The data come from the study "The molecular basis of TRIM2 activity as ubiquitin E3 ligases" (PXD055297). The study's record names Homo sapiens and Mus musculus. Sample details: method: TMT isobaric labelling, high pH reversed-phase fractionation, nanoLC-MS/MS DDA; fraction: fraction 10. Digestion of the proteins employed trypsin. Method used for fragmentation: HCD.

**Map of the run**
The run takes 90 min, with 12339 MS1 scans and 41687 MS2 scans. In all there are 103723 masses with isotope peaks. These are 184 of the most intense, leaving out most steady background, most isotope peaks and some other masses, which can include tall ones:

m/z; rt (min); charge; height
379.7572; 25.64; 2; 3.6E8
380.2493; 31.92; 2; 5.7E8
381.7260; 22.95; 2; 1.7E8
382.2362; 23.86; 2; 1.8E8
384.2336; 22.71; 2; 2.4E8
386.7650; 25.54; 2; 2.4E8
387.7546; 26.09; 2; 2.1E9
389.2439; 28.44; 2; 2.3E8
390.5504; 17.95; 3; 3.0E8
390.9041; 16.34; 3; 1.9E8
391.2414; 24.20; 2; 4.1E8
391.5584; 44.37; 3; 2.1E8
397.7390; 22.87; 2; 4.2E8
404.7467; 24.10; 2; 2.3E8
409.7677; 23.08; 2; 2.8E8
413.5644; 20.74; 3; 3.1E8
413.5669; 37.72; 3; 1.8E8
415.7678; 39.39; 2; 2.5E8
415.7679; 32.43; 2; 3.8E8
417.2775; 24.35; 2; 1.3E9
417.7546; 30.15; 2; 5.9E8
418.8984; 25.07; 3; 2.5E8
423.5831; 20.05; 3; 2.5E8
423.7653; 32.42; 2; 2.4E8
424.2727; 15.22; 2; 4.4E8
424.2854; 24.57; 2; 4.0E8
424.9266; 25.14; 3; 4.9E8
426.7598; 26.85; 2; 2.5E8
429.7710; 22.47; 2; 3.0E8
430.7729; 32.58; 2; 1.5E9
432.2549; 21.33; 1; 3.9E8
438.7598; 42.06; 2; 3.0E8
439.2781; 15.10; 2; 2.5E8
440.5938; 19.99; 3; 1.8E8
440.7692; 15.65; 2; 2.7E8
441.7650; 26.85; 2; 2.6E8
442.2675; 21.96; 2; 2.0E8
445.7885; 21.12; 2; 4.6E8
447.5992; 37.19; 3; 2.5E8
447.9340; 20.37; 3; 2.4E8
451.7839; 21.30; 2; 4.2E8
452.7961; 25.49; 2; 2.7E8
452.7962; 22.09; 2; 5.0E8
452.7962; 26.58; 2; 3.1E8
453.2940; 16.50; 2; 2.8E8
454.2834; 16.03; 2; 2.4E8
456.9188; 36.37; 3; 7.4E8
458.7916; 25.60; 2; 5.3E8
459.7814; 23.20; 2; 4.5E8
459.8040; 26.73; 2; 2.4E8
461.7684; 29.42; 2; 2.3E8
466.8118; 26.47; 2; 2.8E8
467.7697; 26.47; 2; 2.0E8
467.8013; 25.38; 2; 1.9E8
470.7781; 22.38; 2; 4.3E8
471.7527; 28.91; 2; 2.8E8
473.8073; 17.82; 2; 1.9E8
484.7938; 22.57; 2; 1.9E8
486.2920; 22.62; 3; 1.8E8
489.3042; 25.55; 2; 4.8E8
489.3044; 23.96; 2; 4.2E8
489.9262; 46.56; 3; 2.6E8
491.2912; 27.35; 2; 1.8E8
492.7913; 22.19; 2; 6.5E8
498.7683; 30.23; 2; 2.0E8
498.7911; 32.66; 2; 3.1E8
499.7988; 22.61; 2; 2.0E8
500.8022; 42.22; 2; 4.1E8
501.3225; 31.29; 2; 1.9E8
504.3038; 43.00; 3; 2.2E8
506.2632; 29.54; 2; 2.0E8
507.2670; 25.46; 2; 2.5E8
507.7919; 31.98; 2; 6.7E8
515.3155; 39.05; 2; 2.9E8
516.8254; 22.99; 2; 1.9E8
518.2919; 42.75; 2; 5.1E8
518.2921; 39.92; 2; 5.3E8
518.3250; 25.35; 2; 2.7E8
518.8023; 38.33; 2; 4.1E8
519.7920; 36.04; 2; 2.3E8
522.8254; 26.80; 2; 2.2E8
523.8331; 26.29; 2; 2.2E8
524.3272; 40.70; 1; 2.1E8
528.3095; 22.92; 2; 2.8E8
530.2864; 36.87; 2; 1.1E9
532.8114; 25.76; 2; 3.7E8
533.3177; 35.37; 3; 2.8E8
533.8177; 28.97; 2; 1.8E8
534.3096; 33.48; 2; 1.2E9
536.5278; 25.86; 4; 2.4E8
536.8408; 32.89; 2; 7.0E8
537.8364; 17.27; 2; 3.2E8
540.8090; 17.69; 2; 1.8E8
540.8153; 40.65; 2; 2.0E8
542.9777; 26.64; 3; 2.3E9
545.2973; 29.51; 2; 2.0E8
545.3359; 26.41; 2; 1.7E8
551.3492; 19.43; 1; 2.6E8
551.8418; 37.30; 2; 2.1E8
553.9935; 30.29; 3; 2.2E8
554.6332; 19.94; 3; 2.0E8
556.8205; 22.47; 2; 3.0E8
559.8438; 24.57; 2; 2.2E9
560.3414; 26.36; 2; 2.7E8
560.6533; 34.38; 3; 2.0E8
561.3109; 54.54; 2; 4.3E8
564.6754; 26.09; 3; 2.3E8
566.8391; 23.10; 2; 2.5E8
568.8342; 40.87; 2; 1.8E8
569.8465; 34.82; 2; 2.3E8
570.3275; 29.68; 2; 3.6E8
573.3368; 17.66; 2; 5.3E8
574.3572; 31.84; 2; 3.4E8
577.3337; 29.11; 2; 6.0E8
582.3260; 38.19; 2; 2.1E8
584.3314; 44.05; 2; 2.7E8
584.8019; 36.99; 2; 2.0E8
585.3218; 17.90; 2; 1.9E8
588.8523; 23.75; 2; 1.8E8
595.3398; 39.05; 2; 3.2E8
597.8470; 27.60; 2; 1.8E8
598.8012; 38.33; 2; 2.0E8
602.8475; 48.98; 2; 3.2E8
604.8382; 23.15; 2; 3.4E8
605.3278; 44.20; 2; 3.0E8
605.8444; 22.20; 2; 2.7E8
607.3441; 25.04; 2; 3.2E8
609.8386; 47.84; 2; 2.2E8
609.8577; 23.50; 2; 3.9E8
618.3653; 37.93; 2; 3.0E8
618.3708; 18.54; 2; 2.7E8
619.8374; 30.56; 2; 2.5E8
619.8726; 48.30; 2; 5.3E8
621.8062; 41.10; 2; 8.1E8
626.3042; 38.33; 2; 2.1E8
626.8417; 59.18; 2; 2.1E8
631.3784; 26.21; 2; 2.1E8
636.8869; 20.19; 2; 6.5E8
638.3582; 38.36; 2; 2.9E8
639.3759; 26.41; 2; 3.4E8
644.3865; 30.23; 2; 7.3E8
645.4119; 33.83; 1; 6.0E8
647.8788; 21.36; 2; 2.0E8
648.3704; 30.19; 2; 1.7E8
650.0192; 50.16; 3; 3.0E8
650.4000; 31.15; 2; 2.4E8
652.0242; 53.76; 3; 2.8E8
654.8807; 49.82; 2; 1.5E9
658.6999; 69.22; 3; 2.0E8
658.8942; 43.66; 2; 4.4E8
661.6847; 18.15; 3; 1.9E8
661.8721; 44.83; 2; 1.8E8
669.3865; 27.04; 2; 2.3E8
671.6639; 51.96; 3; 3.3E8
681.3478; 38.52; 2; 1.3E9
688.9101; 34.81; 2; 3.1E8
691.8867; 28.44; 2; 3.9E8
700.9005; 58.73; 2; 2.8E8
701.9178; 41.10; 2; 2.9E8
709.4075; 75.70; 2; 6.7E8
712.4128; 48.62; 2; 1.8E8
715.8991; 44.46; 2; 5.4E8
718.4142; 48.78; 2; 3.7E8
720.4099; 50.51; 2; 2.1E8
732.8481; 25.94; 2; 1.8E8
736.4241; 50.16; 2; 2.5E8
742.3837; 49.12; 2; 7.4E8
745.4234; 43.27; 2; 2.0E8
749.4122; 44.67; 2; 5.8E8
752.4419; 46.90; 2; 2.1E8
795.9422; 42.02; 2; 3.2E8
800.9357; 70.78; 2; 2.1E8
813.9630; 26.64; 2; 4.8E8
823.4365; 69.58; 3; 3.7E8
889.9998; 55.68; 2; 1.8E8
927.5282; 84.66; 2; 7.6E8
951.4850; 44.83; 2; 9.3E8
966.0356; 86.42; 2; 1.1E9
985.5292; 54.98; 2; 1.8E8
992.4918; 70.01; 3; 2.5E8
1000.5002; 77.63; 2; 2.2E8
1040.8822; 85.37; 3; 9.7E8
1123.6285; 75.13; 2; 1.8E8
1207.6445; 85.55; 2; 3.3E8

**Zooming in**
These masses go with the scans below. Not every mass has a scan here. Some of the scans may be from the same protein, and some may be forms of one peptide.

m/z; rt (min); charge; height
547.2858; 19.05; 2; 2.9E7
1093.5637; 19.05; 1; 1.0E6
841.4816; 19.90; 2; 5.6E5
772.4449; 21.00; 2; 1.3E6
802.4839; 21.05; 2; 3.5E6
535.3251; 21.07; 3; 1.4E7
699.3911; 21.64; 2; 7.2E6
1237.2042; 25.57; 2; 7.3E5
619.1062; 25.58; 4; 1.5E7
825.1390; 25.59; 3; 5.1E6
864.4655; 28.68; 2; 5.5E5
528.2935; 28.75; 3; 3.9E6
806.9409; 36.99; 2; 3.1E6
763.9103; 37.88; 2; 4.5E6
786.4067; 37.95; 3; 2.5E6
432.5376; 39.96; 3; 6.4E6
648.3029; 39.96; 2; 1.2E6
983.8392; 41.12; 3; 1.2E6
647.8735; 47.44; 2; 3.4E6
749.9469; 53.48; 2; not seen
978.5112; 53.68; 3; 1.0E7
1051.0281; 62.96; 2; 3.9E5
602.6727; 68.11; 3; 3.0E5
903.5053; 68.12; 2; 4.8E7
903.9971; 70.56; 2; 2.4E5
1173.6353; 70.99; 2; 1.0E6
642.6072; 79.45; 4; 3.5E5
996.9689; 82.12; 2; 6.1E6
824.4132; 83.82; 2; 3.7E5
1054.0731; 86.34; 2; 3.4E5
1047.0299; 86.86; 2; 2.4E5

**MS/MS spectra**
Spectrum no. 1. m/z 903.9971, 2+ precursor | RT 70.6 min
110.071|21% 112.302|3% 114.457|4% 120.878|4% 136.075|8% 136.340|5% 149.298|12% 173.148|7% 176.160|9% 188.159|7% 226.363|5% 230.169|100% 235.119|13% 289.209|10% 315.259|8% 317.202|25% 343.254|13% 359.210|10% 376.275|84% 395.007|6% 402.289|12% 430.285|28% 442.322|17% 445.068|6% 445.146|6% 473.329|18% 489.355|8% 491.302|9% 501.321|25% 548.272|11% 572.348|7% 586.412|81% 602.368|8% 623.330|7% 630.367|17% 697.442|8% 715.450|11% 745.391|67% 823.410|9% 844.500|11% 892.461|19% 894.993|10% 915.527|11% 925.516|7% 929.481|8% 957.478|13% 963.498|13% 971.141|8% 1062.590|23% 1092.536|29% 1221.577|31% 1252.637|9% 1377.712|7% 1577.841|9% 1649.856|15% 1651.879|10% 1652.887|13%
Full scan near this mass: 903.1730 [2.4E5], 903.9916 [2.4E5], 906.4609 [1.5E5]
Peaks accounted for:
376.275	y1 +K[TMT6plex]
489.355	y2 +I
586.412	y3 +P
715.450	y4 +Q[Deamidated]
844.500	y5 +E
915.527	y6 +A
1062.590	y7 +F
1377.712	y10 +AED
317.202	b1 +[TMT6plex]-S
430.285	b2 +L
501.321	b3 +A
630.367	b4 +E
745.391	b5 +D
892.461	b6 +F
963.498	b7 +A
1092.536	b8 +E
1221.577	b9 +Q[Deamidated]
697.442	y4-18
289.209	a1
402.289	a2
473.329	a3
602.368	a4
894.993	prec-18^2+
230.169	intact tag
Peptide call: [TMT6plex]-SLAEDFAEQ[Deamidated]PIK[TMT6plex] - confident, 99%
Source protein: Hypoxia up-regulated protein 1 (Hyou1, Q9JKR6)

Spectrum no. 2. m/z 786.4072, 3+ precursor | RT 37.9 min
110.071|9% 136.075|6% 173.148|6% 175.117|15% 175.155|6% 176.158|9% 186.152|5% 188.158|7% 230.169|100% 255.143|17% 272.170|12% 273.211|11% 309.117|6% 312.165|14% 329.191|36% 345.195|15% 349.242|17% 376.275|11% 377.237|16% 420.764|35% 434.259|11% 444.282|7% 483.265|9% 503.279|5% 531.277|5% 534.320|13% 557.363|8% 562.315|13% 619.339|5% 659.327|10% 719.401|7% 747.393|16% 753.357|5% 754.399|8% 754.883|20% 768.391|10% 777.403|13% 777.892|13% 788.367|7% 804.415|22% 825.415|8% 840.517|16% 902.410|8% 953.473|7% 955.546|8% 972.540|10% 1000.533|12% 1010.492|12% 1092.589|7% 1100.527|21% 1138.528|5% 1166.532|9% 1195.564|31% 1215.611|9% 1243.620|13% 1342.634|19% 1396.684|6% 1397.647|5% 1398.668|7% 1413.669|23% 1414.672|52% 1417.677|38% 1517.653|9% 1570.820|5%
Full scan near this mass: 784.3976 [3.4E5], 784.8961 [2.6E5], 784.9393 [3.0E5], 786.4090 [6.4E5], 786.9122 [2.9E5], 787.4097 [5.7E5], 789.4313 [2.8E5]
Peaks accounted for:
175.117	y1 +R
272.170	y2 +P
483.265	y4 +PN
840.517	y5 +K[TMT6plex]
420.764	y5^2+
955.546	y6 +D
1092.589	y7 +H
345.195	b1 +[TMT6plex]-D
531.277	b2 +W
659.327	b3 +Q
788.367	b4 +E
902.410	b6 +GG
1166.532	b8 +YT
1517.653	b11 +VHD
255.143	y2-17
719.401	y10-18^2+
503.279	a2
1138.528	a8
110.071	imm. H
136.075	imm. Y
230.169	intact tag
Peptide call: [TMT6plex]-DWQEGGYTVHDK[TMT6plex]PNPR - confident, 99%
Source protein: Long-chain-fatty-acid--CoA ligase 4 (Acsl4, Q9QUJ7)

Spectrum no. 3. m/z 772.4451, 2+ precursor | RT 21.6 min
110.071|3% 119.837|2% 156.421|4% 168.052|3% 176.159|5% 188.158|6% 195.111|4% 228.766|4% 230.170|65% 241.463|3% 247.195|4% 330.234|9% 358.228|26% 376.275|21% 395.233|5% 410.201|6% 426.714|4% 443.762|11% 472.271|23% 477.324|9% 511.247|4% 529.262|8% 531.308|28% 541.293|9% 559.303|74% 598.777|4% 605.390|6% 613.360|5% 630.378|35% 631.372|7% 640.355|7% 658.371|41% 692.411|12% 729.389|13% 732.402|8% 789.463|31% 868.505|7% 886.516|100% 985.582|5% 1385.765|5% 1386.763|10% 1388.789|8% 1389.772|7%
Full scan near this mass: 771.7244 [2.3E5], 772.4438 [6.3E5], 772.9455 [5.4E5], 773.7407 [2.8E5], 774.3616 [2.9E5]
Peaks accounted for:
376.275	y1 +K[TMT6plex]
477.324	y2 +T
692.411	y4 +SQ
789.463	y5 +P
395.233	y5^2+
886.516	y6 +P
443.762	y6^2+
985.582	y7 +V
358.228	b1 +[TMT6plex]-Q
472.271	b2 +N
559.303	b3 +S
658.371	b4 +V
868.505	y6-18
541.293	b3-18
640.355	b4-18
330.234	a1
531.308	a3
630.378	a4
195.111	internal PP
410.201	internal PPSQ
511.247	internal PPSQT
230.170	intact tag
Peptide call: [TMT6plex]-QNSVPPSQTK[TMT6plex] - confident, 99%
Source protein: Protein LYRIC (Mtdh, Q80WJ7)

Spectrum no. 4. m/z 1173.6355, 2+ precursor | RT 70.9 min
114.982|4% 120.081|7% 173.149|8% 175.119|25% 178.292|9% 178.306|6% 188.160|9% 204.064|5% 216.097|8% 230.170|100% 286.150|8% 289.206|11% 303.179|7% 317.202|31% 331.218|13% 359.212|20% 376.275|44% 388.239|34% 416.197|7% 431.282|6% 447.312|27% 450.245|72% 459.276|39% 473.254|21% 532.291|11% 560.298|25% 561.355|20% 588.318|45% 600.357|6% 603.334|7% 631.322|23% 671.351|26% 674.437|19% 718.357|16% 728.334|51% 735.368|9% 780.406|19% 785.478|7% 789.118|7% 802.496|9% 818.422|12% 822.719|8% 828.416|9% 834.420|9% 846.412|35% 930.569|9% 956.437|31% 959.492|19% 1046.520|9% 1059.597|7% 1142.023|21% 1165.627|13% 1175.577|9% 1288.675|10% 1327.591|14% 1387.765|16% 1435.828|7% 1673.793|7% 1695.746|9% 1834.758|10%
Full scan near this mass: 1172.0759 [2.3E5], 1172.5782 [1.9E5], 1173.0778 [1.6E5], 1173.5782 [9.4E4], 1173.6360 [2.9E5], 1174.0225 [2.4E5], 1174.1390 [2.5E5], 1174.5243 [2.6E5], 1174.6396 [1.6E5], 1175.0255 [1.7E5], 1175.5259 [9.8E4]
Peaks accounted for:
376.275	y1 +K[TMT6plex]
447.312	y2 +A
561.355	y3 +N
674.437	y4 +L
802.496	y5 +Q
1059.597	y7 +EQ
1387.765	y10 +SQL
359.212	b1 +[TMT6plex]-E
473.254	b2 +N
631.322	b4 +SA
718.357	b5 +S
846.412	b6 +Q
959.492	b7 +I
1046.520	b8 +S
785.478	y5-17
331.218	a1
532.291	a3
818.422	a6
230.170	intact tag
Peptide call: [TMT6plex]-ENSASQISQLEQQLNAK[TMT6plex] - confident, 99%
Source protein: Homeobox protein cut-like 1 (Cux1, P53564)

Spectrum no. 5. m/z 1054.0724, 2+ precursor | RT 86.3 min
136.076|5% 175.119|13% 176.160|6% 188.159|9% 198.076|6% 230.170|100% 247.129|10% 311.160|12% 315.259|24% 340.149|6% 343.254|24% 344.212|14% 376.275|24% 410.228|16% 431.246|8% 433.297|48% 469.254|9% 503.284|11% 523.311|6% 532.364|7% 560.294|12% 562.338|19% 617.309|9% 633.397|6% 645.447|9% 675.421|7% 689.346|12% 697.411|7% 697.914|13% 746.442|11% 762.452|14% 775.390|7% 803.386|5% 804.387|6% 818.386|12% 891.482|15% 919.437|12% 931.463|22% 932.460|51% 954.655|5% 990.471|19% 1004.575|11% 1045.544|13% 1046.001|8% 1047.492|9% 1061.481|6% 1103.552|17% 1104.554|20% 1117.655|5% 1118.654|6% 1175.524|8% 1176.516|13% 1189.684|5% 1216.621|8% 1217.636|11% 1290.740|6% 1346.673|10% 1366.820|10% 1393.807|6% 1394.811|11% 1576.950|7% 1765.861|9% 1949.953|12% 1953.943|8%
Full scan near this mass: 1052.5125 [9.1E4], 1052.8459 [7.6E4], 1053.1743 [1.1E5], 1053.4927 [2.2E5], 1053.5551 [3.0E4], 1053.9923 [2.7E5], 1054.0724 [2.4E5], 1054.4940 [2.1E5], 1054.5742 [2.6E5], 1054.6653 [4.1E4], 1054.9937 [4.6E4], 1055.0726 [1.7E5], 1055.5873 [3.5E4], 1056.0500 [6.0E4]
Peaks accounted for:
376.275	y1 +K[TMT6plex]
433.297	y2 +G
562.338	y3 +E
675.421	y4 +I
762.452	y5 +S
891.482	y6 +E
1004.575	y7 +I
1117.655	y8 +L
343.254	b1 +[TMT6plex]-I
503.284	b2 +C[Carbamidomethyl]
560.294	b3 +G
689.346	b4 +E
818.386	b5 +E
919.437	b6 +T
990.471	b7 +A
1103.552	b8 +L
1216.621	b9 +I
315.259	a1
1045.544	prec-17^2+
230.170	intact tag
1104.554	b8 M+1
1118.654	y8 M+1
Peptide call: [TMT6plex]-IC[Carbamidomethyl]GEETALIESIEGK[TMT6plex] - confident, 99%
Source protein: NADH dehydrogenase [ubiquinone] flavoprotein 1, mitochondrial (Ndufv1, Q91YT0)

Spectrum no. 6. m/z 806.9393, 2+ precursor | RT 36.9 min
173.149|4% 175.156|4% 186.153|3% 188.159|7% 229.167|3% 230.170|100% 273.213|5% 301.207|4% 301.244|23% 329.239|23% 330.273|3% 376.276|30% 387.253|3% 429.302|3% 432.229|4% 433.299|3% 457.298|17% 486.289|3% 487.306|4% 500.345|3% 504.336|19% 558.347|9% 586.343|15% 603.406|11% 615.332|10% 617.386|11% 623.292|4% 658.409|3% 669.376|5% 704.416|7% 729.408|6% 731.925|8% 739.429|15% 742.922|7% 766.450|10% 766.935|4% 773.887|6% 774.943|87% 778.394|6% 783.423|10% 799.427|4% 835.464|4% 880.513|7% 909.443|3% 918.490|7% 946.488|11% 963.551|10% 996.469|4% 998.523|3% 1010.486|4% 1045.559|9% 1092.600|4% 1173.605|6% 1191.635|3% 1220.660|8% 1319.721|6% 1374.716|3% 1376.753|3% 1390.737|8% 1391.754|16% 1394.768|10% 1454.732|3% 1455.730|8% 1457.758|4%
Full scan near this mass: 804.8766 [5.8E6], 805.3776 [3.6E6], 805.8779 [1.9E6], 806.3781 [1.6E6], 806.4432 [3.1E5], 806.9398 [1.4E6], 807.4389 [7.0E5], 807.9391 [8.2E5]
Peaks accounted for:
376.276	y1 +K[TMT6plex]
504.336	y2 +Q
603.406	y3 +V
880.513	y5 +NY
329.239	b1 +[TMT6plex]-V
457.298	b2 +Q
586.343	b3 +E
1010.486	b6 +M[Oxidation]NY
487.306	y2-17
963.551	y6-64
1092.600	y7-64
1220.660	y8-64
669.376	b4-64
783.423	b5-64
946.488	b6-64
1045.559	b7-64
301.244	a1
429.302	a2
558.347	a3
774.943	prec-64^2+
230.170	intact tag
Peptide call: [TMT6plex]-VQEM[Oxidation]NYVQK[TMT6plex] - confident, 99%
Source protein: Long-chain-fatty-acid--CoA ligase 4 (Acsl4, Q9QUJ7)
Probable co-eluting peptide: [TMT6plex]-ANAEYMSPSGK[TMT6plex] [z=2] - y2 433.299, b3 486.289, b4 615.332, y4 617.386, y5 704.416, b5 778.394, y6 835.464, b6 909.443, b7 996.469, y7 998.523

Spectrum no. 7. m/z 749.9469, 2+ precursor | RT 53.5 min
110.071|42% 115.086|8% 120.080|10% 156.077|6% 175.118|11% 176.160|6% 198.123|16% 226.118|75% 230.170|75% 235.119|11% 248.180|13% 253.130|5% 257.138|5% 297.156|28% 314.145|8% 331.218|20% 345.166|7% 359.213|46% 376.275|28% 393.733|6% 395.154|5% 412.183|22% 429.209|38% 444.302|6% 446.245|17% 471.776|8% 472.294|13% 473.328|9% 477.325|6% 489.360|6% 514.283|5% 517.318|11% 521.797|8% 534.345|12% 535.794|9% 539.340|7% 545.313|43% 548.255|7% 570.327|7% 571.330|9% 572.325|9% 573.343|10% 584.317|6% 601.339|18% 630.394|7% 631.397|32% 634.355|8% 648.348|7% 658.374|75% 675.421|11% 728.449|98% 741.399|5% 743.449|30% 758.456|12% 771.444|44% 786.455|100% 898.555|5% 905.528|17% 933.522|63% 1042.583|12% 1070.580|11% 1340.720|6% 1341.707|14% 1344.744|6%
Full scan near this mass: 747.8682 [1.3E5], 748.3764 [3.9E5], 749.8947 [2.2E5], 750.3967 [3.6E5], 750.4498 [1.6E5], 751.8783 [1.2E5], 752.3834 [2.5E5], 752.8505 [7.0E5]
Peaks accounted for:
376.275	y1 +K[TMT6plex]
477.325	y2 +T
534.345	y3 +G
631.397	y4 +P
728.449	y5 +P
898.555	y7 +GL
359.213	b1 +[TMT6plex]-E
472.294	b2 +L
601.339	b3 +E
771.444	b5 +GL
517.318	y3-17
331.218	a1
444.302	a2
573.343	a3
743.449	a5
230.170	intact tag
Peptide call: [TMT6plex]-ELEGLPPGTK[TMT6plex] - confident, 99%
Source protein: Zinc finger protein 280C (Znf280c, Q6P3Y5)

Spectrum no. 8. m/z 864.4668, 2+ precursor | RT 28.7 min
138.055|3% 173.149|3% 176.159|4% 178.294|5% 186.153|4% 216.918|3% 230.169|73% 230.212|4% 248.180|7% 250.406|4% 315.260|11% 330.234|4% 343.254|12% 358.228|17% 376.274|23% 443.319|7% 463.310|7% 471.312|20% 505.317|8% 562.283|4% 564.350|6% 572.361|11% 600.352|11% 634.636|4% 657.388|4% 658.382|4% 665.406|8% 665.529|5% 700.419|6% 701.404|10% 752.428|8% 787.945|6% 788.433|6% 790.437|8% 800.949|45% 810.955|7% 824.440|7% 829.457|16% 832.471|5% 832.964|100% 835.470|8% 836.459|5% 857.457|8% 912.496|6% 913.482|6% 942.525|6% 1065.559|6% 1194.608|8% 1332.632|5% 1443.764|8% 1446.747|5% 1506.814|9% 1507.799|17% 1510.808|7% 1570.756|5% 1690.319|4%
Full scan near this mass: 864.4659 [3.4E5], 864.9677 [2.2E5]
Peaks accounted for:
376.274	y1 +K[TMT6plex]
463.310	y2 +S
564.350	y3 +T
665.406	y4 +T
752.428	y5 +S
343.254	b1 +[TMT6plex]-L
471.312	b2 +Q
600.352	b3 +E
701.404	b4 +T
829.457	b5 +Q
835.470	y6-64
912.496	b6-64
315.260	a1
443.319	a2
572.361	a3
230.169	intact tag
Peptide call: [TMT6plex]-LQETQM[Oxidation]STTSK[TMT6plex] - confident, 99%
Source protein: Homeobox protein cut-like 1 (Cux1, P53564)

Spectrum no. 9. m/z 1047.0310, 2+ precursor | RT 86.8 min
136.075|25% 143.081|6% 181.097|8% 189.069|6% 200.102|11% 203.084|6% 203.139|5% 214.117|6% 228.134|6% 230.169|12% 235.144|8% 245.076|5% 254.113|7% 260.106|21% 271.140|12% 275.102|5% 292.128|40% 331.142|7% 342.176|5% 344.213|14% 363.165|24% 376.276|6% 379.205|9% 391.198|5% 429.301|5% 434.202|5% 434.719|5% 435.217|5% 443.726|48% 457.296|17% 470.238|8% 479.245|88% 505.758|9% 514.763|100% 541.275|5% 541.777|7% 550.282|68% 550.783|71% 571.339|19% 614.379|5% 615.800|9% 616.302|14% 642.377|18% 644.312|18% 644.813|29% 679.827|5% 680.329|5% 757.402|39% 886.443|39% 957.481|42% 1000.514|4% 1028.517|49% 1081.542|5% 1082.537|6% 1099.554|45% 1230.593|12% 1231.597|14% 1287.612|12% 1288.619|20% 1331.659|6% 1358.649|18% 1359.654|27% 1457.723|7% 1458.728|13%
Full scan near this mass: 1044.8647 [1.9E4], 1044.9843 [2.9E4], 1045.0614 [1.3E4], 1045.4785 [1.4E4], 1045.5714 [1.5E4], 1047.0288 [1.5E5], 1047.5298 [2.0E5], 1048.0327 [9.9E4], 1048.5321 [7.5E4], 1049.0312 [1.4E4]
Peaks accounted for:
203.139	y2 +AL
344.213	b1 +[TMT6plex]-N
457.296	b2 +I
571.339	b3 +N
642.377	b4 +A
757.402	b5 +D
886.443	b6 +E
957.481	b7 +A
1028.517	b8 +A
1099.554	b9 +A
1230.593	b10 +M
1287.612	b11 +G
1358.649	b12 +A
1457.723	b13 +V
1081.542	b9-18
1082.537	b9-17
429.301	a2
614.379	a4
214.117	internal AAA
228.134	internal GAV
260.106	internal AMG
271.140	internal QAA
331.142	internal AAMG
342.176	internal QAAA
363.165	internal YQA
391.198	internal VYQ
434.202	internal YQAA
136.075	imm. Y
230.169	intact tag
1231.597	b10 M+1
1359.654	b12 M+1
Peptide call: [TMT6plex]-NINADEAAAMGAVYQAAAL - confident, 99%
Source protein: Hypoxia up-regulated protein 1 (Hyou1, Q9JKR6)

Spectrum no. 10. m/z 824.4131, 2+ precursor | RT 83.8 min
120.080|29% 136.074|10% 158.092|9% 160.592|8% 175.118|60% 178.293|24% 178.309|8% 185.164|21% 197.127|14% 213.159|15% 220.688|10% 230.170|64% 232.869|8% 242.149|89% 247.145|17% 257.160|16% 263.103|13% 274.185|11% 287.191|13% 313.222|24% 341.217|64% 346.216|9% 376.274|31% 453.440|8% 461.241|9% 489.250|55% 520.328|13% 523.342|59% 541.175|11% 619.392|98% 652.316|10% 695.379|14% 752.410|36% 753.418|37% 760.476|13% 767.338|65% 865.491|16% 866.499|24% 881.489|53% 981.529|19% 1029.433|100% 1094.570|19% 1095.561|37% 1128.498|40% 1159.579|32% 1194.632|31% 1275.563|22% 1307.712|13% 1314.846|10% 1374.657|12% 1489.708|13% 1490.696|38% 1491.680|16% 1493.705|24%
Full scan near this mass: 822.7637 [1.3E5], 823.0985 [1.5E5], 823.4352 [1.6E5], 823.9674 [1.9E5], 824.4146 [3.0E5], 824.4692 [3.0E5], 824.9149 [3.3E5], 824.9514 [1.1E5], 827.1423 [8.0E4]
Peaks accounted for:
175.118	y1 +R
274.185	y2 +V
520.328	y4 +FV
619.392	y5 +V
881.489	y7 +FD
1159.579	y9 +YD
287.191	b1 +[TMT6plex]-G
489.250	b3 +SD
652.316	b4 +Y
767.338	b5 +D
1029.433	b7 +FD
1128.498	b8 +V
1275.563	b9 +F
1374.657	b10 +V
158.092	y1-17
257.160	y2-17
247.145	internal VF
263.103	internal DF
461.241	internal DVFV
120.080	imm. F
136.074	imm. Y
230.170	intact tag
Peptide call: [TMT6plex]-GSDYDFDVFVVR - confident, 99%
Source protein: NADH dehydrogenase [ubiquinone] flavoprotein 1, mitochondrial (Ndufv1, Q91YT0)

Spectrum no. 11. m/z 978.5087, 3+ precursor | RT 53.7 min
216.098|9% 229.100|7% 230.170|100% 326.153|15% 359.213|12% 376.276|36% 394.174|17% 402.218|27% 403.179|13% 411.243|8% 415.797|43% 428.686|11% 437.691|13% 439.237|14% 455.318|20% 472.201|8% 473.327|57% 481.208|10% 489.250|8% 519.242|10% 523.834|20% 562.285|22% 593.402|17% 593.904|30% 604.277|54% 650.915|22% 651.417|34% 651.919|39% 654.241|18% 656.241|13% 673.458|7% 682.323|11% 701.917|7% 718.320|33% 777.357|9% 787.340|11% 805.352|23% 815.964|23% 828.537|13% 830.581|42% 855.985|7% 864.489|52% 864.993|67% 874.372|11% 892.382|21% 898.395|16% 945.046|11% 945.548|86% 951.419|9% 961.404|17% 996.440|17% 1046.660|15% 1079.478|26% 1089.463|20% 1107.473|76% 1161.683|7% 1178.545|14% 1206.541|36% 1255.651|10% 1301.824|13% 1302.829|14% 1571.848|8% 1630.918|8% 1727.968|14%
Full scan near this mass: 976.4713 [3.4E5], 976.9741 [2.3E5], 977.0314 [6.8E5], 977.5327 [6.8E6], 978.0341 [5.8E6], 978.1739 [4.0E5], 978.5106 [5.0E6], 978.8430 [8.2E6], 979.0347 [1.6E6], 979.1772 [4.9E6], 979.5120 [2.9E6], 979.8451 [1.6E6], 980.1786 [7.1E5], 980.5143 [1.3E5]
Peaks accounted for:
376.276	y1 +K[TMT6plex]
473.327	y2 +P
830.581	y3 +K[TMT6plex]
415.797	y3^2+
1046.660	y5 +TD
523.834	y5^2+
1161.683	y6 +D
701.917	y8^2+ +LQ
1630.918	y10 +PM
815.964	y10^2+
1727.968	y11 +P
864.489	y11^2+
402.218	b2 +[TMT6plex]-GD
489.250	b3 +S
604.277	b4 +D
718.320	b5 +N
805.352	b6 +S
892.382	b7 +S
1107.473	b9 +SQ
1206.541	b10 +V
455.318	y2-18
855.985	y11-17^2+
787.340	b6-18
874.372	b7-18
961.404	b8-18
1089.463	b9-18
777.357	a6
1079.478	a9
1178.545	a10
216.098	internal SQ
229.100	internal PM
326.153	internal PPM
439.237	internal PPML
682.323	internal PPMLQD
230.170	intact tag
864.993	y11^2+ M+1
Peptide call: [TMT6plex]-GDSDNSSSQVPPMLQDTDK[TMT6plex]PK[TMT6plex] - confident, 99%
Source protein: Protein LYRIC (Mtdh, Q80WJ7)

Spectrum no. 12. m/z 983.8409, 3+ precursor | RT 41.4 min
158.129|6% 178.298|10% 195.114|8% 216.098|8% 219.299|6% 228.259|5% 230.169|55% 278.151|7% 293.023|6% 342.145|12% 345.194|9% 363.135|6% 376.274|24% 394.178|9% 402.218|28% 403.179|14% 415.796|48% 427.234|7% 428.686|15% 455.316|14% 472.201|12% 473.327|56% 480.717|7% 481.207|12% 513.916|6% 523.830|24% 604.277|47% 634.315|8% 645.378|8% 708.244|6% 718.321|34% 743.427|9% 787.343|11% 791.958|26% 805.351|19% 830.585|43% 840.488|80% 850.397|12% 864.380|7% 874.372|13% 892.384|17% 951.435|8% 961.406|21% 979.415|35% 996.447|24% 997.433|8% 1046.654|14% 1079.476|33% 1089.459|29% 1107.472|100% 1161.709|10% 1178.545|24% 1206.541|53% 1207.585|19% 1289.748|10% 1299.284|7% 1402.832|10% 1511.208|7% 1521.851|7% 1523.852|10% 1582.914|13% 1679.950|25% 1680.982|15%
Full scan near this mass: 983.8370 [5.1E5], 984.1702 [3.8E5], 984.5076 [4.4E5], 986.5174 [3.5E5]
Compared with scan 11, the neutral mass is about 16.00 Da heavier. Recurring here: scan 11's b9, b10, y1, y2, y3, y3^2+, y5 and y5^2+.
Peaks accounted for:
376.274	y1 +K[TMT6plex]
473.327	y2 +P
830.585	y3 +K[TMT6plex]
415.796	y3^2+
1046.654	y5 +TD
523.830	y5^2+
1289.748	y7 +QD
645.378	y7^2+
1402.832	y8 +L
402.218	b2 +[TMT6plex]-GD
604.277	b4 +SD
718.321	b5 +N
805.351	b6 +S
892.384	b7 +S
979.415	b8 +S
1107.472	b9 +Q
1206.541	b10 +V
455.316	y2-18
1582.914	y10-64
787.343	b6-18
874.372	b7-18
961.406	b8-18
1089.459	b9-18
1079.476	a9
1178.545	a10
195.114	internal PP
216.098	internal SQ
342.145	internal PPM[Oxidation]
230.169	intact tag
Peptide call: [TMT6plex]-GDSDNSSSQVPPM[Oxidation]LQDTDK[TMT6plex]PK[TMT6plex] - confident, 99%
Source protein: Protein LYRIC (Mtdh, Q80WJ7)

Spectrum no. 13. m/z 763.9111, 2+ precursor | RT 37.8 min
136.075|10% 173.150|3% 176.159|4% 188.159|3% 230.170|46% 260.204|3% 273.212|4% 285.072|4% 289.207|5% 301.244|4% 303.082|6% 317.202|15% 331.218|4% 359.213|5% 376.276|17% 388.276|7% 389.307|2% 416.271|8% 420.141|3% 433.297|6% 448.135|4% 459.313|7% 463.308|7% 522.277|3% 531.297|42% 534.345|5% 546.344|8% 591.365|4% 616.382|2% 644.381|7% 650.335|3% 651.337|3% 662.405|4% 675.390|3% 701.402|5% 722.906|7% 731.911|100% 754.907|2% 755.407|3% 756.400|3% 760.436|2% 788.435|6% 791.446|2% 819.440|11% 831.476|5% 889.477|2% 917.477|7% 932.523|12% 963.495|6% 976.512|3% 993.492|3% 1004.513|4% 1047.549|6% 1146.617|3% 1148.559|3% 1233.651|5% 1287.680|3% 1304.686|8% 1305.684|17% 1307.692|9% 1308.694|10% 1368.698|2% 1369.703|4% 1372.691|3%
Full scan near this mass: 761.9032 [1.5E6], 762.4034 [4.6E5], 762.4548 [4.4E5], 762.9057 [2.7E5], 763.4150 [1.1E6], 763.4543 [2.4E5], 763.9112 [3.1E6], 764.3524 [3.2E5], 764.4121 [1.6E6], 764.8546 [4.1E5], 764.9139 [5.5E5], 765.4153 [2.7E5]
Peaks accounted for:
376.276	y1 +K[TMT6plex]
317.202	b1 +[TMT6plex]-S
416.271	b2 +V
531.297	b3 +D
644.381	b4 +L
701.402	b5 +G
788.435	b6 +S
917.477	b7 +E
1004.513	b8 +S
459.313	y2-64
546.344	y3-64
675.390	y4-64
819.440	y6-64
932.523	y7-64
1047.549	y8-64
1146.617	y9-64
289.207	a1
388.276	a2
616.382	a4
760.436	a6
889.477	a7
976.512	a8
731.911	prec-64^2+
754.907	prec-18^2+
230.170	intact tag
755.407	prec-18^2+ M+1
Peptide call: [TMT6plex]-SVDLGSESM[Oxidation]K[TMT6plex] - confident, 99%
Source protein: Hypoxia up-regulated protein 1 (Hyou1, Q9JKR6)

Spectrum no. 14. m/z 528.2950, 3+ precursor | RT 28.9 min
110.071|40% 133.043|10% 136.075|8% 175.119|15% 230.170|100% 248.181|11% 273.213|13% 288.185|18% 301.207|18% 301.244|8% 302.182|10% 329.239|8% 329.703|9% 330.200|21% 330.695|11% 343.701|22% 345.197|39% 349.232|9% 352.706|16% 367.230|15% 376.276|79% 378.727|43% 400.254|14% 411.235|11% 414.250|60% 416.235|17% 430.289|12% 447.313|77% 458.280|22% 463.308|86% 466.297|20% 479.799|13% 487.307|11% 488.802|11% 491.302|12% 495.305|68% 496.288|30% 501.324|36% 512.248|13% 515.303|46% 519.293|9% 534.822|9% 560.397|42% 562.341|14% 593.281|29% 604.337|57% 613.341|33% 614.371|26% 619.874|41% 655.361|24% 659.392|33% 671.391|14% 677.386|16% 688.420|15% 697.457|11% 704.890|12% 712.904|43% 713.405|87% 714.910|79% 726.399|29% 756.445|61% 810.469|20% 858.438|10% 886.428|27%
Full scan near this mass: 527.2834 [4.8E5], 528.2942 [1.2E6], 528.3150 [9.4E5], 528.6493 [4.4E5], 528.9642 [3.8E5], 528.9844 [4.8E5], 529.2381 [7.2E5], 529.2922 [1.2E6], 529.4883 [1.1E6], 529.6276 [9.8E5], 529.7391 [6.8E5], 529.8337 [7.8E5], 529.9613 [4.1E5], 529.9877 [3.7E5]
Peaks accounted for:
376.276	y1 +K[TMT6plex]
447.313	y2 +A
560.397	y3 +L
697.457	y4 +H
349.232	y4^2+
301.207	b1 +[TMT6plex]-A
655.361	b4 +PEQ
726.399	b5 +A
886.428	b6 +C[Carbamidomethyl]
512.248	b7^2+ +H
430.289	y2-17
273.213	a1
858.438	a6
110.071	imm. H
133.043	imm. C(cam)
230.170	intact tag
Peptide call: [TMT6plex]-APEQAC[Carbamidomethyl]HLAK[TMT6plex] - confident, 99%
Source protein: 14-3-3 protein gamma (Ywhag, P61982)

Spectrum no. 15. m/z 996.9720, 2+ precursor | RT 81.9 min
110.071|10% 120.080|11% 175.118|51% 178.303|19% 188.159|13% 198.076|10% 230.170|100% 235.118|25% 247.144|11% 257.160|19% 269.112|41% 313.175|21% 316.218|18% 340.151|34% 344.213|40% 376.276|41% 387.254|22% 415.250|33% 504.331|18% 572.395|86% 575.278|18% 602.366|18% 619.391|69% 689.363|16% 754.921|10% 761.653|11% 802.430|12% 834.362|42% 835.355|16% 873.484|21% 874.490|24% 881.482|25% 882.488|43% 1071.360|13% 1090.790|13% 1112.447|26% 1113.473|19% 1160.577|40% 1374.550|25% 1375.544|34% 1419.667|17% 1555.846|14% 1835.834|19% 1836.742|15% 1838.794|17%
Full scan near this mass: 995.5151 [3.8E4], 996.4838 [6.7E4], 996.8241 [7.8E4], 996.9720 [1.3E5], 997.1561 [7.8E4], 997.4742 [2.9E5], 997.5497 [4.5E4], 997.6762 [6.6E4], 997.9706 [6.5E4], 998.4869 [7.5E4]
Compared with scan 10, the neutral mass is about 345.12 Da heavier. The peaks in common include scan 10's y1, y5 and y7. Moved by the same mass: scan 10's b3 to 834.362 (b6 here), b5 to 1112.447 (b8 here), b7 to 1374.550 (b10 here).
Peaks accounted for:
175.118	y1 +R
619.391	y5
881.482	y7 +FD
344.213	b1 +[TMT6plex]-N
415.250	b2 +A
575.278	b3 +C[Carbamidomethyl]
834.362	b6 +GSD
1112.447	b8 +YD
1374.550	b10 +FD
257.160	y2-17
602.366	y5-17
316.218	a1
387.254	a2
120.080	imm. F
230.170	intact tag
1375.544	b10 M+1
Peptide call: [TMT6plex]-NAC[Carbamidomethyl]GSDYDFDVFVVR - confident, 99%
Source protein: NADH dehydrogenase [ubiquinone] flavoprotein 1, mitochondrial (Ndufv1, Q91YT0)

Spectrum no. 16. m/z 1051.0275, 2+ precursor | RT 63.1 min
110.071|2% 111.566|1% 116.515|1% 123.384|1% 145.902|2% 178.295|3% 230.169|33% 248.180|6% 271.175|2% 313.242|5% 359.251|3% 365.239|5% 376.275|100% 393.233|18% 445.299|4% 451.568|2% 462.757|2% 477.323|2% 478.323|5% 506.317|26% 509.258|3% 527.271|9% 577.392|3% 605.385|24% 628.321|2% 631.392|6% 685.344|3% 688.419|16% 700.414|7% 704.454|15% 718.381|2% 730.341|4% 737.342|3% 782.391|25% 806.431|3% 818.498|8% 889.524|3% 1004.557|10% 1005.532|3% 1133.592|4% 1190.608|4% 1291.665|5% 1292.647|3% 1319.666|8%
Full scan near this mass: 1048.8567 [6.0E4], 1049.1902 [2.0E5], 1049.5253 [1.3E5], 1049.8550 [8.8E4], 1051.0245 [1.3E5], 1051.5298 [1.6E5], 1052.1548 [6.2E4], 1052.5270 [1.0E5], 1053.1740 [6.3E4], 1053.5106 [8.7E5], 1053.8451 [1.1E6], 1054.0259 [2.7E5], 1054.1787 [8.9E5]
Peaks accounted for:
376.275	y1 +K[TMT6plex]
527.271	y2 +C[Trioxidation]
628.321	y3 +T
685.344	y4 +G
782.391	y5 +P
393.233	b1 +[TMT6plex]-Y
506.317	b2 +L
605.385	b3 +V
704.454	b4 +V
818.498	b5 +N
889.524	b6 +A
1004.557	b7 +D
1133.592	b8 +E
1319.666	b10 +GE
359.251	y1-17
509.258	y2-18
365.239	a1
478.323	a2
577.392	a3
1291.665	a10
230.169	intact tag
Peptide call: [TMT6plex]-YLVVNADEGEPGTC[Trioxidation]K[TMT6plex] - probable, 90%
Source protein: NADH dehydrogenase [ubiquinone] flavoprotein 1, mitochondrial (Ndufv1, Q91YT0)

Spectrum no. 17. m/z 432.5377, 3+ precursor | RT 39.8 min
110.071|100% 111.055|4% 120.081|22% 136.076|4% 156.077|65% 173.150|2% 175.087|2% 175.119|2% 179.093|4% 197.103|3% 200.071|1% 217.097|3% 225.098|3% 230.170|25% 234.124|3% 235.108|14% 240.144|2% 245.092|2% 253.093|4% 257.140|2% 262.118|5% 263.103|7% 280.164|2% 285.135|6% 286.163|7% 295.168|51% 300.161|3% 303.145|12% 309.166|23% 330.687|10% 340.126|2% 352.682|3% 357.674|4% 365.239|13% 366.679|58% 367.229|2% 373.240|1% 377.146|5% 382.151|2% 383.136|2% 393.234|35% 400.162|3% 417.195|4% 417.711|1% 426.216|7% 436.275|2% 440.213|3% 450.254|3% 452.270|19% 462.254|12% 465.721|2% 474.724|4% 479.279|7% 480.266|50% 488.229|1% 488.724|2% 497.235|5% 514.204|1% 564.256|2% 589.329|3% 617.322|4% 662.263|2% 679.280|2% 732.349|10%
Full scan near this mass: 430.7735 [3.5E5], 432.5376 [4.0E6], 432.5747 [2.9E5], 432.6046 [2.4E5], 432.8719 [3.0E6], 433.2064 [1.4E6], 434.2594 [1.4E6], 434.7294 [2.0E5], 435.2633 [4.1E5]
Peaks accounted for:
156.077	y1 +H
303.145	y2 +F
564.256	y4 +FN
679.280	y5 +D
393.234	b1 +[TMT6plex]-Y
480.266	b2 +S
617.322	b3 +H
309.166	b3^2+
732.349	b4 +D
366.679	b4^2+
440.213	b5^2+ +F
497.235	b6^2+ +N
285.135	y2-18
400.162	y3-17
662.263	y5-17
462.254	b2-18
300.161	b3-18^2+
357.674	b4-18^2+
488.229	b6-18^2+
488.724	b6-17^2+
365.239	a1
452.270	a2
589.329	a3
197.103	internal SH-28
225.098	internal SH
234.124	internal FN-28
235.108	internal DF-28
253.093	internal HD
262.118	internal FN
263.103	internal DF
340.126	internal SHD
377.146	internal DFN
514.204	internal HDFN
110.071	imm. H
120.081	imm. F
136.076	imm. Y
230.170	intact tag
Peptide call: [TMT6plex]-YSHDFNFH - confident, 99%
Source protein: Hypoxia up-regulated protein 1 (Hyou1, Q9JKR6)

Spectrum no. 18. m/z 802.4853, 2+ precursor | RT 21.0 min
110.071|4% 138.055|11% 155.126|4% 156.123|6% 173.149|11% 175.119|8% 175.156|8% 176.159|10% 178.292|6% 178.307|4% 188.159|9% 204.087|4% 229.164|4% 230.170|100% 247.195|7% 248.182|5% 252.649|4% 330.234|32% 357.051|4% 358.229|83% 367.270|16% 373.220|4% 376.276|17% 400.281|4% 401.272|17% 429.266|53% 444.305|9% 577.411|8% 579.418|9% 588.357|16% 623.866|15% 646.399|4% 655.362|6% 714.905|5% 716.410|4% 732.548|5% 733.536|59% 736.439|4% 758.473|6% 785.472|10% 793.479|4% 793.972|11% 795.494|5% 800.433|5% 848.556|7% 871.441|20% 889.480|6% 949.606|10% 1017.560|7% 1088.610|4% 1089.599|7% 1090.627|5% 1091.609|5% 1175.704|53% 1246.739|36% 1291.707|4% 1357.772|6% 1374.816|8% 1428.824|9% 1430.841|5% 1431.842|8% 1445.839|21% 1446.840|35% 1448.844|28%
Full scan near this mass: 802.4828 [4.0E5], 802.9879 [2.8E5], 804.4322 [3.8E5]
Peaks accounted for:
376.276	y1 +K[TMT6plex]
733.536	y2 +K[TMT6plex]
848.556	y3 +D
949.606	y4 +T
1175.704	y6 +PE
588.357	y6^2+
1246.739	y7 +A
623.866	y7^2+
358.229	b1 +[TMT6plex]-Q
429.266	b2 +A
655.362	b4 +PE
871.441	b6 +TD
330.234	a1
401.272	a2
793.479	prec-18^2+
793.972	prec-17^2+
800.433	internal PETDK[TMT6plex]
230.170	intact tag
Peptide call: [TMT6plex]-QAPETDK[TMT6plex]K[TMT6plex] - confident, 99%
Source protein: Protein LYRIC (Mtdh, Q80WJ7)

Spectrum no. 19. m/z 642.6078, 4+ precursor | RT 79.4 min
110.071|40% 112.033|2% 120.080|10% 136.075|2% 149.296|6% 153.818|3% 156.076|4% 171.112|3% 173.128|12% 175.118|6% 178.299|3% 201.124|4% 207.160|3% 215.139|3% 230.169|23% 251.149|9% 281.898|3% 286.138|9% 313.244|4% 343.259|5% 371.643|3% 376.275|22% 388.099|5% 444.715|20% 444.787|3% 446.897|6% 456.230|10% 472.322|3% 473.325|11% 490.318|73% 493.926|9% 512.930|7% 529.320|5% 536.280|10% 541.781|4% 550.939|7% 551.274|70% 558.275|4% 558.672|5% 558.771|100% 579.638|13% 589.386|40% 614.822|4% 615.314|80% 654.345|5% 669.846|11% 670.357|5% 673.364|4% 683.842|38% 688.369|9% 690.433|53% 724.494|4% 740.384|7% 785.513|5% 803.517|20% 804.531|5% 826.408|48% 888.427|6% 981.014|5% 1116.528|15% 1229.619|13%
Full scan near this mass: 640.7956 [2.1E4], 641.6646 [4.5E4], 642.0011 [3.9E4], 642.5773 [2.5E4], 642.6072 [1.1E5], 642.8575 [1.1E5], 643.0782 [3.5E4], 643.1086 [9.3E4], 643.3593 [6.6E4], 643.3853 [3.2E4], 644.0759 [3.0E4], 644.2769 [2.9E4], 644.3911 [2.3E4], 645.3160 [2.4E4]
Peaks accounted for:
376.275	y1 +K[TMT6plex]
490.318	y2 +N
589.386	y3 +V
690.433	y4 +T
803.517	y5 +L
888.427	b5
444.715	b5^2+
1116.528	b7 +ID
558.771	b7^2+
1229.619	b8 +L
615.314	b8^2+
683.842	b9^2+ +H
456.230	b9^3+
740.384	b10^2+ +L
493.926	b10^3+
512.930	b11^3+ +G
826.408	b12^2+ +D
551.274	b12^3+
785.513	y5-18
981.014	b15-18^2+
171.112	internal LG
173.128	internal TV-28
201.124	internal TV
215.139	internal LT
251.149	internal LH
286.138	internal LGD
110.071	imm. H
230.169	intact tag
Peptide call: [TMT6plex]-EREEDIDLHLGDILTVNK[TMT6plex] - confident, 99%
Source protein: Phosphatidylinositol 3-kinase regulatory subunit alpha (Pik3r1, P26450)

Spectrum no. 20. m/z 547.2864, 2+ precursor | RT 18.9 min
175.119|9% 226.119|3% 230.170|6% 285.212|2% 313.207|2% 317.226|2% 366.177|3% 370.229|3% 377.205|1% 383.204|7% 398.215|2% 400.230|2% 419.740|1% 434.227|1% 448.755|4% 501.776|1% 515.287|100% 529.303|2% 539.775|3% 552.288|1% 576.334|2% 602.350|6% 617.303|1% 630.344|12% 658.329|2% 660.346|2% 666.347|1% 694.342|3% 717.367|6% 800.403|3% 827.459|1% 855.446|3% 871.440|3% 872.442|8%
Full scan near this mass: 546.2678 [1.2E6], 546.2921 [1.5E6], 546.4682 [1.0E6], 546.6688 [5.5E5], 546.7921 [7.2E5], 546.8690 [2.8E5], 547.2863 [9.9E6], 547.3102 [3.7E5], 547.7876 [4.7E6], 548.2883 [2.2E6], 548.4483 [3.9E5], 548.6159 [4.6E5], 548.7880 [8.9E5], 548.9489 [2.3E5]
Peaks accounted for:
175.119	y1 +R
400.230	y3 +PQ
660.346	y5 +PY
717.367	y6 +G
377.205	b1 +[TMT6plex]-M[Oxidation]
434.227	b2 +G
694.342	b4 +PY
383.204	y3-17
370.229	b2-64
630.344	b4-64
666.347	a4
515.287	prec-64^2+
230.170	intact tag
Peptide call: [TMT6plex]-M[Oxidation]GPYPQR - probable, 90%
Source protein: Hypoxia up-regulated protein 1 (Hyou1, Q9JKR6)

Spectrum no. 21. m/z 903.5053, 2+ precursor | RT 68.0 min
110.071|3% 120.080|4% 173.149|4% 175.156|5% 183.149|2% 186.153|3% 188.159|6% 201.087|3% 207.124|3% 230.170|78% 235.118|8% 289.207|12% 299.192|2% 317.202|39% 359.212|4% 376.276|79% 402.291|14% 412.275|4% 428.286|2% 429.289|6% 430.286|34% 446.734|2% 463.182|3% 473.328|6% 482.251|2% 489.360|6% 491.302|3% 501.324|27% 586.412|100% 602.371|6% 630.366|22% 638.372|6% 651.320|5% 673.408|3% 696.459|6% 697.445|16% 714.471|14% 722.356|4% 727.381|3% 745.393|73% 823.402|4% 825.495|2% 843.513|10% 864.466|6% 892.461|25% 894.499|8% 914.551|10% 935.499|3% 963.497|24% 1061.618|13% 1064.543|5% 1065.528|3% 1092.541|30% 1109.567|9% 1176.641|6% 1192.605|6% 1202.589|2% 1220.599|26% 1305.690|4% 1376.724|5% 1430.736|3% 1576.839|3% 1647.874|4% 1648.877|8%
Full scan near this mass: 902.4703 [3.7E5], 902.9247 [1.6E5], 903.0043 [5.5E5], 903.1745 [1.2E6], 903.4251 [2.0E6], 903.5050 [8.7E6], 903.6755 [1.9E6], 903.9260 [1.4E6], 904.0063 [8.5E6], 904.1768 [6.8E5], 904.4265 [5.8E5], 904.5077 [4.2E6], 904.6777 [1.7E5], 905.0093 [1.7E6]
Compared with scan 1, this peptide measures about 0.98 Da lighter. The peaks in common include scan 1's b4, b5, b6, b7, b8, y1, y2 and y3. Shifted by that mass: that scan's b9 to 1220.599, y4 to 714.471, y5 to 843.513, y6 to 914.551, y7 to 1061.618.
Peaks accounted for:
376.276	y1 +K[TMT6plex]
489.360	y2 +I
586.412	y3 +P
714.471	y4 +Q
843.513	y5 +E
914.551	y6 +A
1061.618	y7 +F
1176.641	y8 +D
1305.690	y9 +E
1376.724	y10 +A
317.202	b1 +[TMT6plex]-S
430.286	b2 +L
501.324	b3 +A
630.366	b4 +E
745.393	b5 +D
892.461	b6 +F
963.497	b7 +A
1092.541	b8 +E
1220.599	b9 +Q
1430.736	b11 +PI
696.459	y4-18
697.445	y4-17
825.495	y5-18
412.275	b2-18
727.381	b5-18
1202.589	b9-18
289.207	a1
402.291	a2
473.328	a3
602.371	a4
864.466	a6
935.499	a7
1064.543	a8
1192.605	a9
894.499	prec-18^2+
201.087	internal AE
463.182	internal AEDF
120.080	imm. F
230.170	intact tag
Peptide call: [TMT6plex]-SLAEDFAEQPIK[TMT6plex] - confident, 99%
Source protein: Hypoxia up-regulated protein 1 (Hyou1, Q9JKR6)

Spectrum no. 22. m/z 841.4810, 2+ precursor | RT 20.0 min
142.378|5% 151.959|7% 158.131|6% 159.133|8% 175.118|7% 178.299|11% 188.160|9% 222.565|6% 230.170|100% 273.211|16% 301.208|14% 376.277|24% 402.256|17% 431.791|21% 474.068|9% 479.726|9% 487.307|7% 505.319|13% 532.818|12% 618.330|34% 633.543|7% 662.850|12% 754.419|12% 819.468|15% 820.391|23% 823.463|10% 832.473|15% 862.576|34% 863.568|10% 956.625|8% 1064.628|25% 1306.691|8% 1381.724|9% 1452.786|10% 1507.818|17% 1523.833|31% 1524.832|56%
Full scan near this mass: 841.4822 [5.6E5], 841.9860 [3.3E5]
Peaks accounted for:
376.277	y1 +K[TMT6plex]
505.319	y2 +E
862.576	y3 +K[TMT6plex]
1064.628	y5 +SD
532.818	y5^2+
301.208	b1 +[TMT6plex]-A
402.256	b2 +T
618.330	b4 +TD
820.391	b6 +SD
1306.691	b8 +K[TMT6plex]E
487.307	y2-18
273.211	a1
832.473	prec-18^2+
230.170	intact tag
Peptide call: [TMT6plex]-ATTDSDK[TMT6plex]EK[TMT6plex] - confident, 99%
Source protein: Zinc finger protein 280C (Znf280c, Q6P3Y5)

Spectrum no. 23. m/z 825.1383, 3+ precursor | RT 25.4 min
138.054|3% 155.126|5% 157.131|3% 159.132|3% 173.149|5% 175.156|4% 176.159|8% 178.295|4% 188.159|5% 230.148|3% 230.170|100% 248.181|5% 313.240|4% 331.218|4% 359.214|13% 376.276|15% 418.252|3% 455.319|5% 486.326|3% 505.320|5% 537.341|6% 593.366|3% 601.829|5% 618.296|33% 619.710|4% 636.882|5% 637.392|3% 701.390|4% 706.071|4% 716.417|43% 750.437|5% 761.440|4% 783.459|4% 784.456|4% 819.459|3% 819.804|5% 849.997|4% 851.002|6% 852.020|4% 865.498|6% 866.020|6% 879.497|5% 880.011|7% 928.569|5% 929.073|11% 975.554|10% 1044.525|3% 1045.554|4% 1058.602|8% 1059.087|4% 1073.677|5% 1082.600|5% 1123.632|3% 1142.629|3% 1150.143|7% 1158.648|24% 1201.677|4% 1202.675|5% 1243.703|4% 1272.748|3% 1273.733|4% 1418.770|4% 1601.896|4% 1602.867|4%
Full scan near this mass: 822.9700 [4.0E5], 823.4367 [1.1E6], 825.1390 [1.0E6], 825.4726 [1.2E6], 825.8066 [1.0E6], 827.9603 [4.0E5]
Peaks accounted for:
376.276	y1 +K[TMT6plex]
505.320	y2 +E
716.417	y4 +PN
1073.677	y5 +K[TMT6plex]
537.341	y5^2+
636.882	y7^2+ +AQ
928.569	y10^2+ +K[TMT6plex]PE
359.214	b1 +[TMT6plex]-E
618.296	b4 +SGD
975.554	b5 +K[TMT6plex]
879.497	b10^2+
331.218	a1
418.252	a2
819.459	prec-17^3+
783.459	internal PEAQK[TMT6plex]
230.170	intact tag
Peptide call: [TMT6plex]-ESGDK[TMT6plex]PEAQK[TMT6plex]PNEK[TMT6plex] - confident, 99%
Source protein: Hypoxia up-regulated protein 1 (Hyou1, Q9JKR6)

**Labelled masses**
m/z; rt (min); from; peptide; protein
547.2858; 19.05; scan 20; [TMT6plex]-M[Oxidation]GPYPQR; Hyou1
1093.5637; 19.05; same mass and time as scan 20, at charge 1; [TMT6plex]-M[Oxidation]GPYPQR; Hyou1
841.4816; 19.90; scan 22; [TMT6plex]-ATTDSDK[TMT6plex]EK[TMT6plex]; Znf280c
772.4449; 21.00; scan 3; [TMT6plex]-QNSVPPSQTK[TMT6plex]; Mtdh
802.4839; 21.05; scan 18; [TMT6plex]-QAPETDK[TMT6plex]K[TMT6plex]; Mtdh
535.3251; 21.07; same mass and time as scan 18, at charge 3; [TMT6plex]-QAPETDK[TMT6plex]K[TMT6plex]; Mtdh
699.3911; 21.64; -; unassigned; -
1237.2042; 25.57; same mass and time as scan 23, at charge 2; [TMT6plex]-ESGDK[TMT6plex]PEAQK[TMT6plex]PNEK[TMT6plex]; Hyou1
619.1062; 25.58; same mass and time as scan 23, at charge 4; [TMT6plex]-ESGDK[TMT6plex]PEAQK[TMT6plex]PNEK[TMT6plex]; Hyou1
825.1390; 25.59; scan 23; [TMT6plex]-ESGDK[TMT6plex]PEAQK[TMT6plex]PNEK[TMT6plex]; Hyou1
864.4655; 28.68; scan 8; [TMT6plex]-LQETQM[Oxidation]STTSK[TMT6plex]; Cux1
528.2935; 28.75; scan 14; [TMT6plex]-APEQAC[Carbamidomethyl]HLAK[TMT6plex]; Ywhag
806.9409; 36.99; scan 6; [TMT6plex]-VQEM[Oxidation]NYVQK[TMT6plex]; Acsl4
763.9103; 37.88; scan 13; [TMT6plex]-SVDLGSESM[Oxidation]K[TMT6plex]; Hyou1
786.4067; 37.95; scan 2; [TMT6plex]-DWQEGGYTVHDK[TMT6plex]PNPR; Acsl4
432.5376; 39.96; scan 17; [TMT6plex]-YSHDFNFH; Hyou1
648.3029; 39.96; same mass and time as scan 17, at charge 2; [TMT6plex]-YSHDFNFH; Hyou1
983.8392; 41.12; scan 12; [TMT6plex]-GDSDNSSSQVPPM[Oxidation]LQDTDK[TMT6plex]PK[TMT6plex]; Mtdh
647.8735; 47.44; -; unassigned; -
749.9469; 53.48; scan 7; [TMT6plex]-ELEGLPPGTK[TMT6plex]; Znf280c
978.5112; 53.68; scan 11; [TMT6plex]-GDSDNSSSQVPPMLQDTDK[TMT6plex]PK[TMT6plex]; Mtdh
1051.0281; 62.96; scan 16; [TMT6plex]-YLVVNADEGEPGTC[Trioxidation]K[TMT6plex]; Ndufv1
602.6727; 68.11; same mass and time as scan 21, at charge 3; [TMT6plex]-SLAEDFAEQPIK[TMT6plex]; Hyou1
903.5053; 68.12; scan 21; [TMT6plex]-SLAEDFAEQPIK[TMT6plex]; Hyou1
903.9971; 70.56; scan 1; [TMT6plex]-SLAEDFAEQ[Deamidated]PIK[TMT6plex]; Hyou1
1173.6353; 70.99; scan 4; [TMT6plex]-ENSASQISQLEQQLNAK[TMT6plex]; Cux1
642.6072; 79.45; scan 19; [TMT6plex]-EREEDIDLHLGDILTVNK[TMT6plex]; Pik3r1
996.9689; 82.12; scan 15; [TMT6plex]-NAC[Carbamidomethyl]GSDYDFDVFVVR; Ndufv1
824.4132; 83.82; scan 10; [TMT6plex]-GSDYDFDVFVVR; Ndufv1
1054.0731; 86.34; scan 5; [TMT6plex]-IC[Carbamidomethyl]GEETALIESIEGK[TMT6plex]; Ndufv1
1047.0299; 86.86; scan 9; [TMT6plex]-NINADEAAAMGAVYQAAAL; Hyou1

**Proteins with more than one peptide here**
- Scans 1, 9, 13, 17, 20, 21 and 23: 6 peptides of Hypoxia up-regulated protein 1 (Hyou1, Q9JKR6). These scans cover residues 37-46, 159-170, 408-426, 473-479, 487-494 and 656-669 of its 999 residues.
- Scans 2 and 6: 2 peptides of Long-chain-fatty-acid--CoA ligase 4 (Acsl4, Q9QUJ7). These scans cover residues 389-397 and 501-516 of its 711 residues.
- Scans 3, 11, 12 and 18: 3 peptides of Protein LYRIC (Mtdh, Q80WJ7). These scans cover residues 150-157, 524-544 and 549-558 of its 579 residues.
- Scans 4 and 8: 2 peptides of Homeobox protein cut-like 1 (Cux1, P53564). These scans cover residues 179-189 and 316-332 of its 1515 residues.
- Scans 5, 10, 15 and 16: 4 peptides of NADH dehydrogenase [ubiquinone] flavoprotein 1, mitochondrial (Ndufv1, Q91YT0). These scans cover residues 112-126, 185-199 and 205-219 of its 464 residues.
- Scans 7 and 22: 2 peptides of Zinc finger protein 280C (Znf280c, Q6P3Y5). These scans cover residues 288-296 and 507-516 of its 742 residues.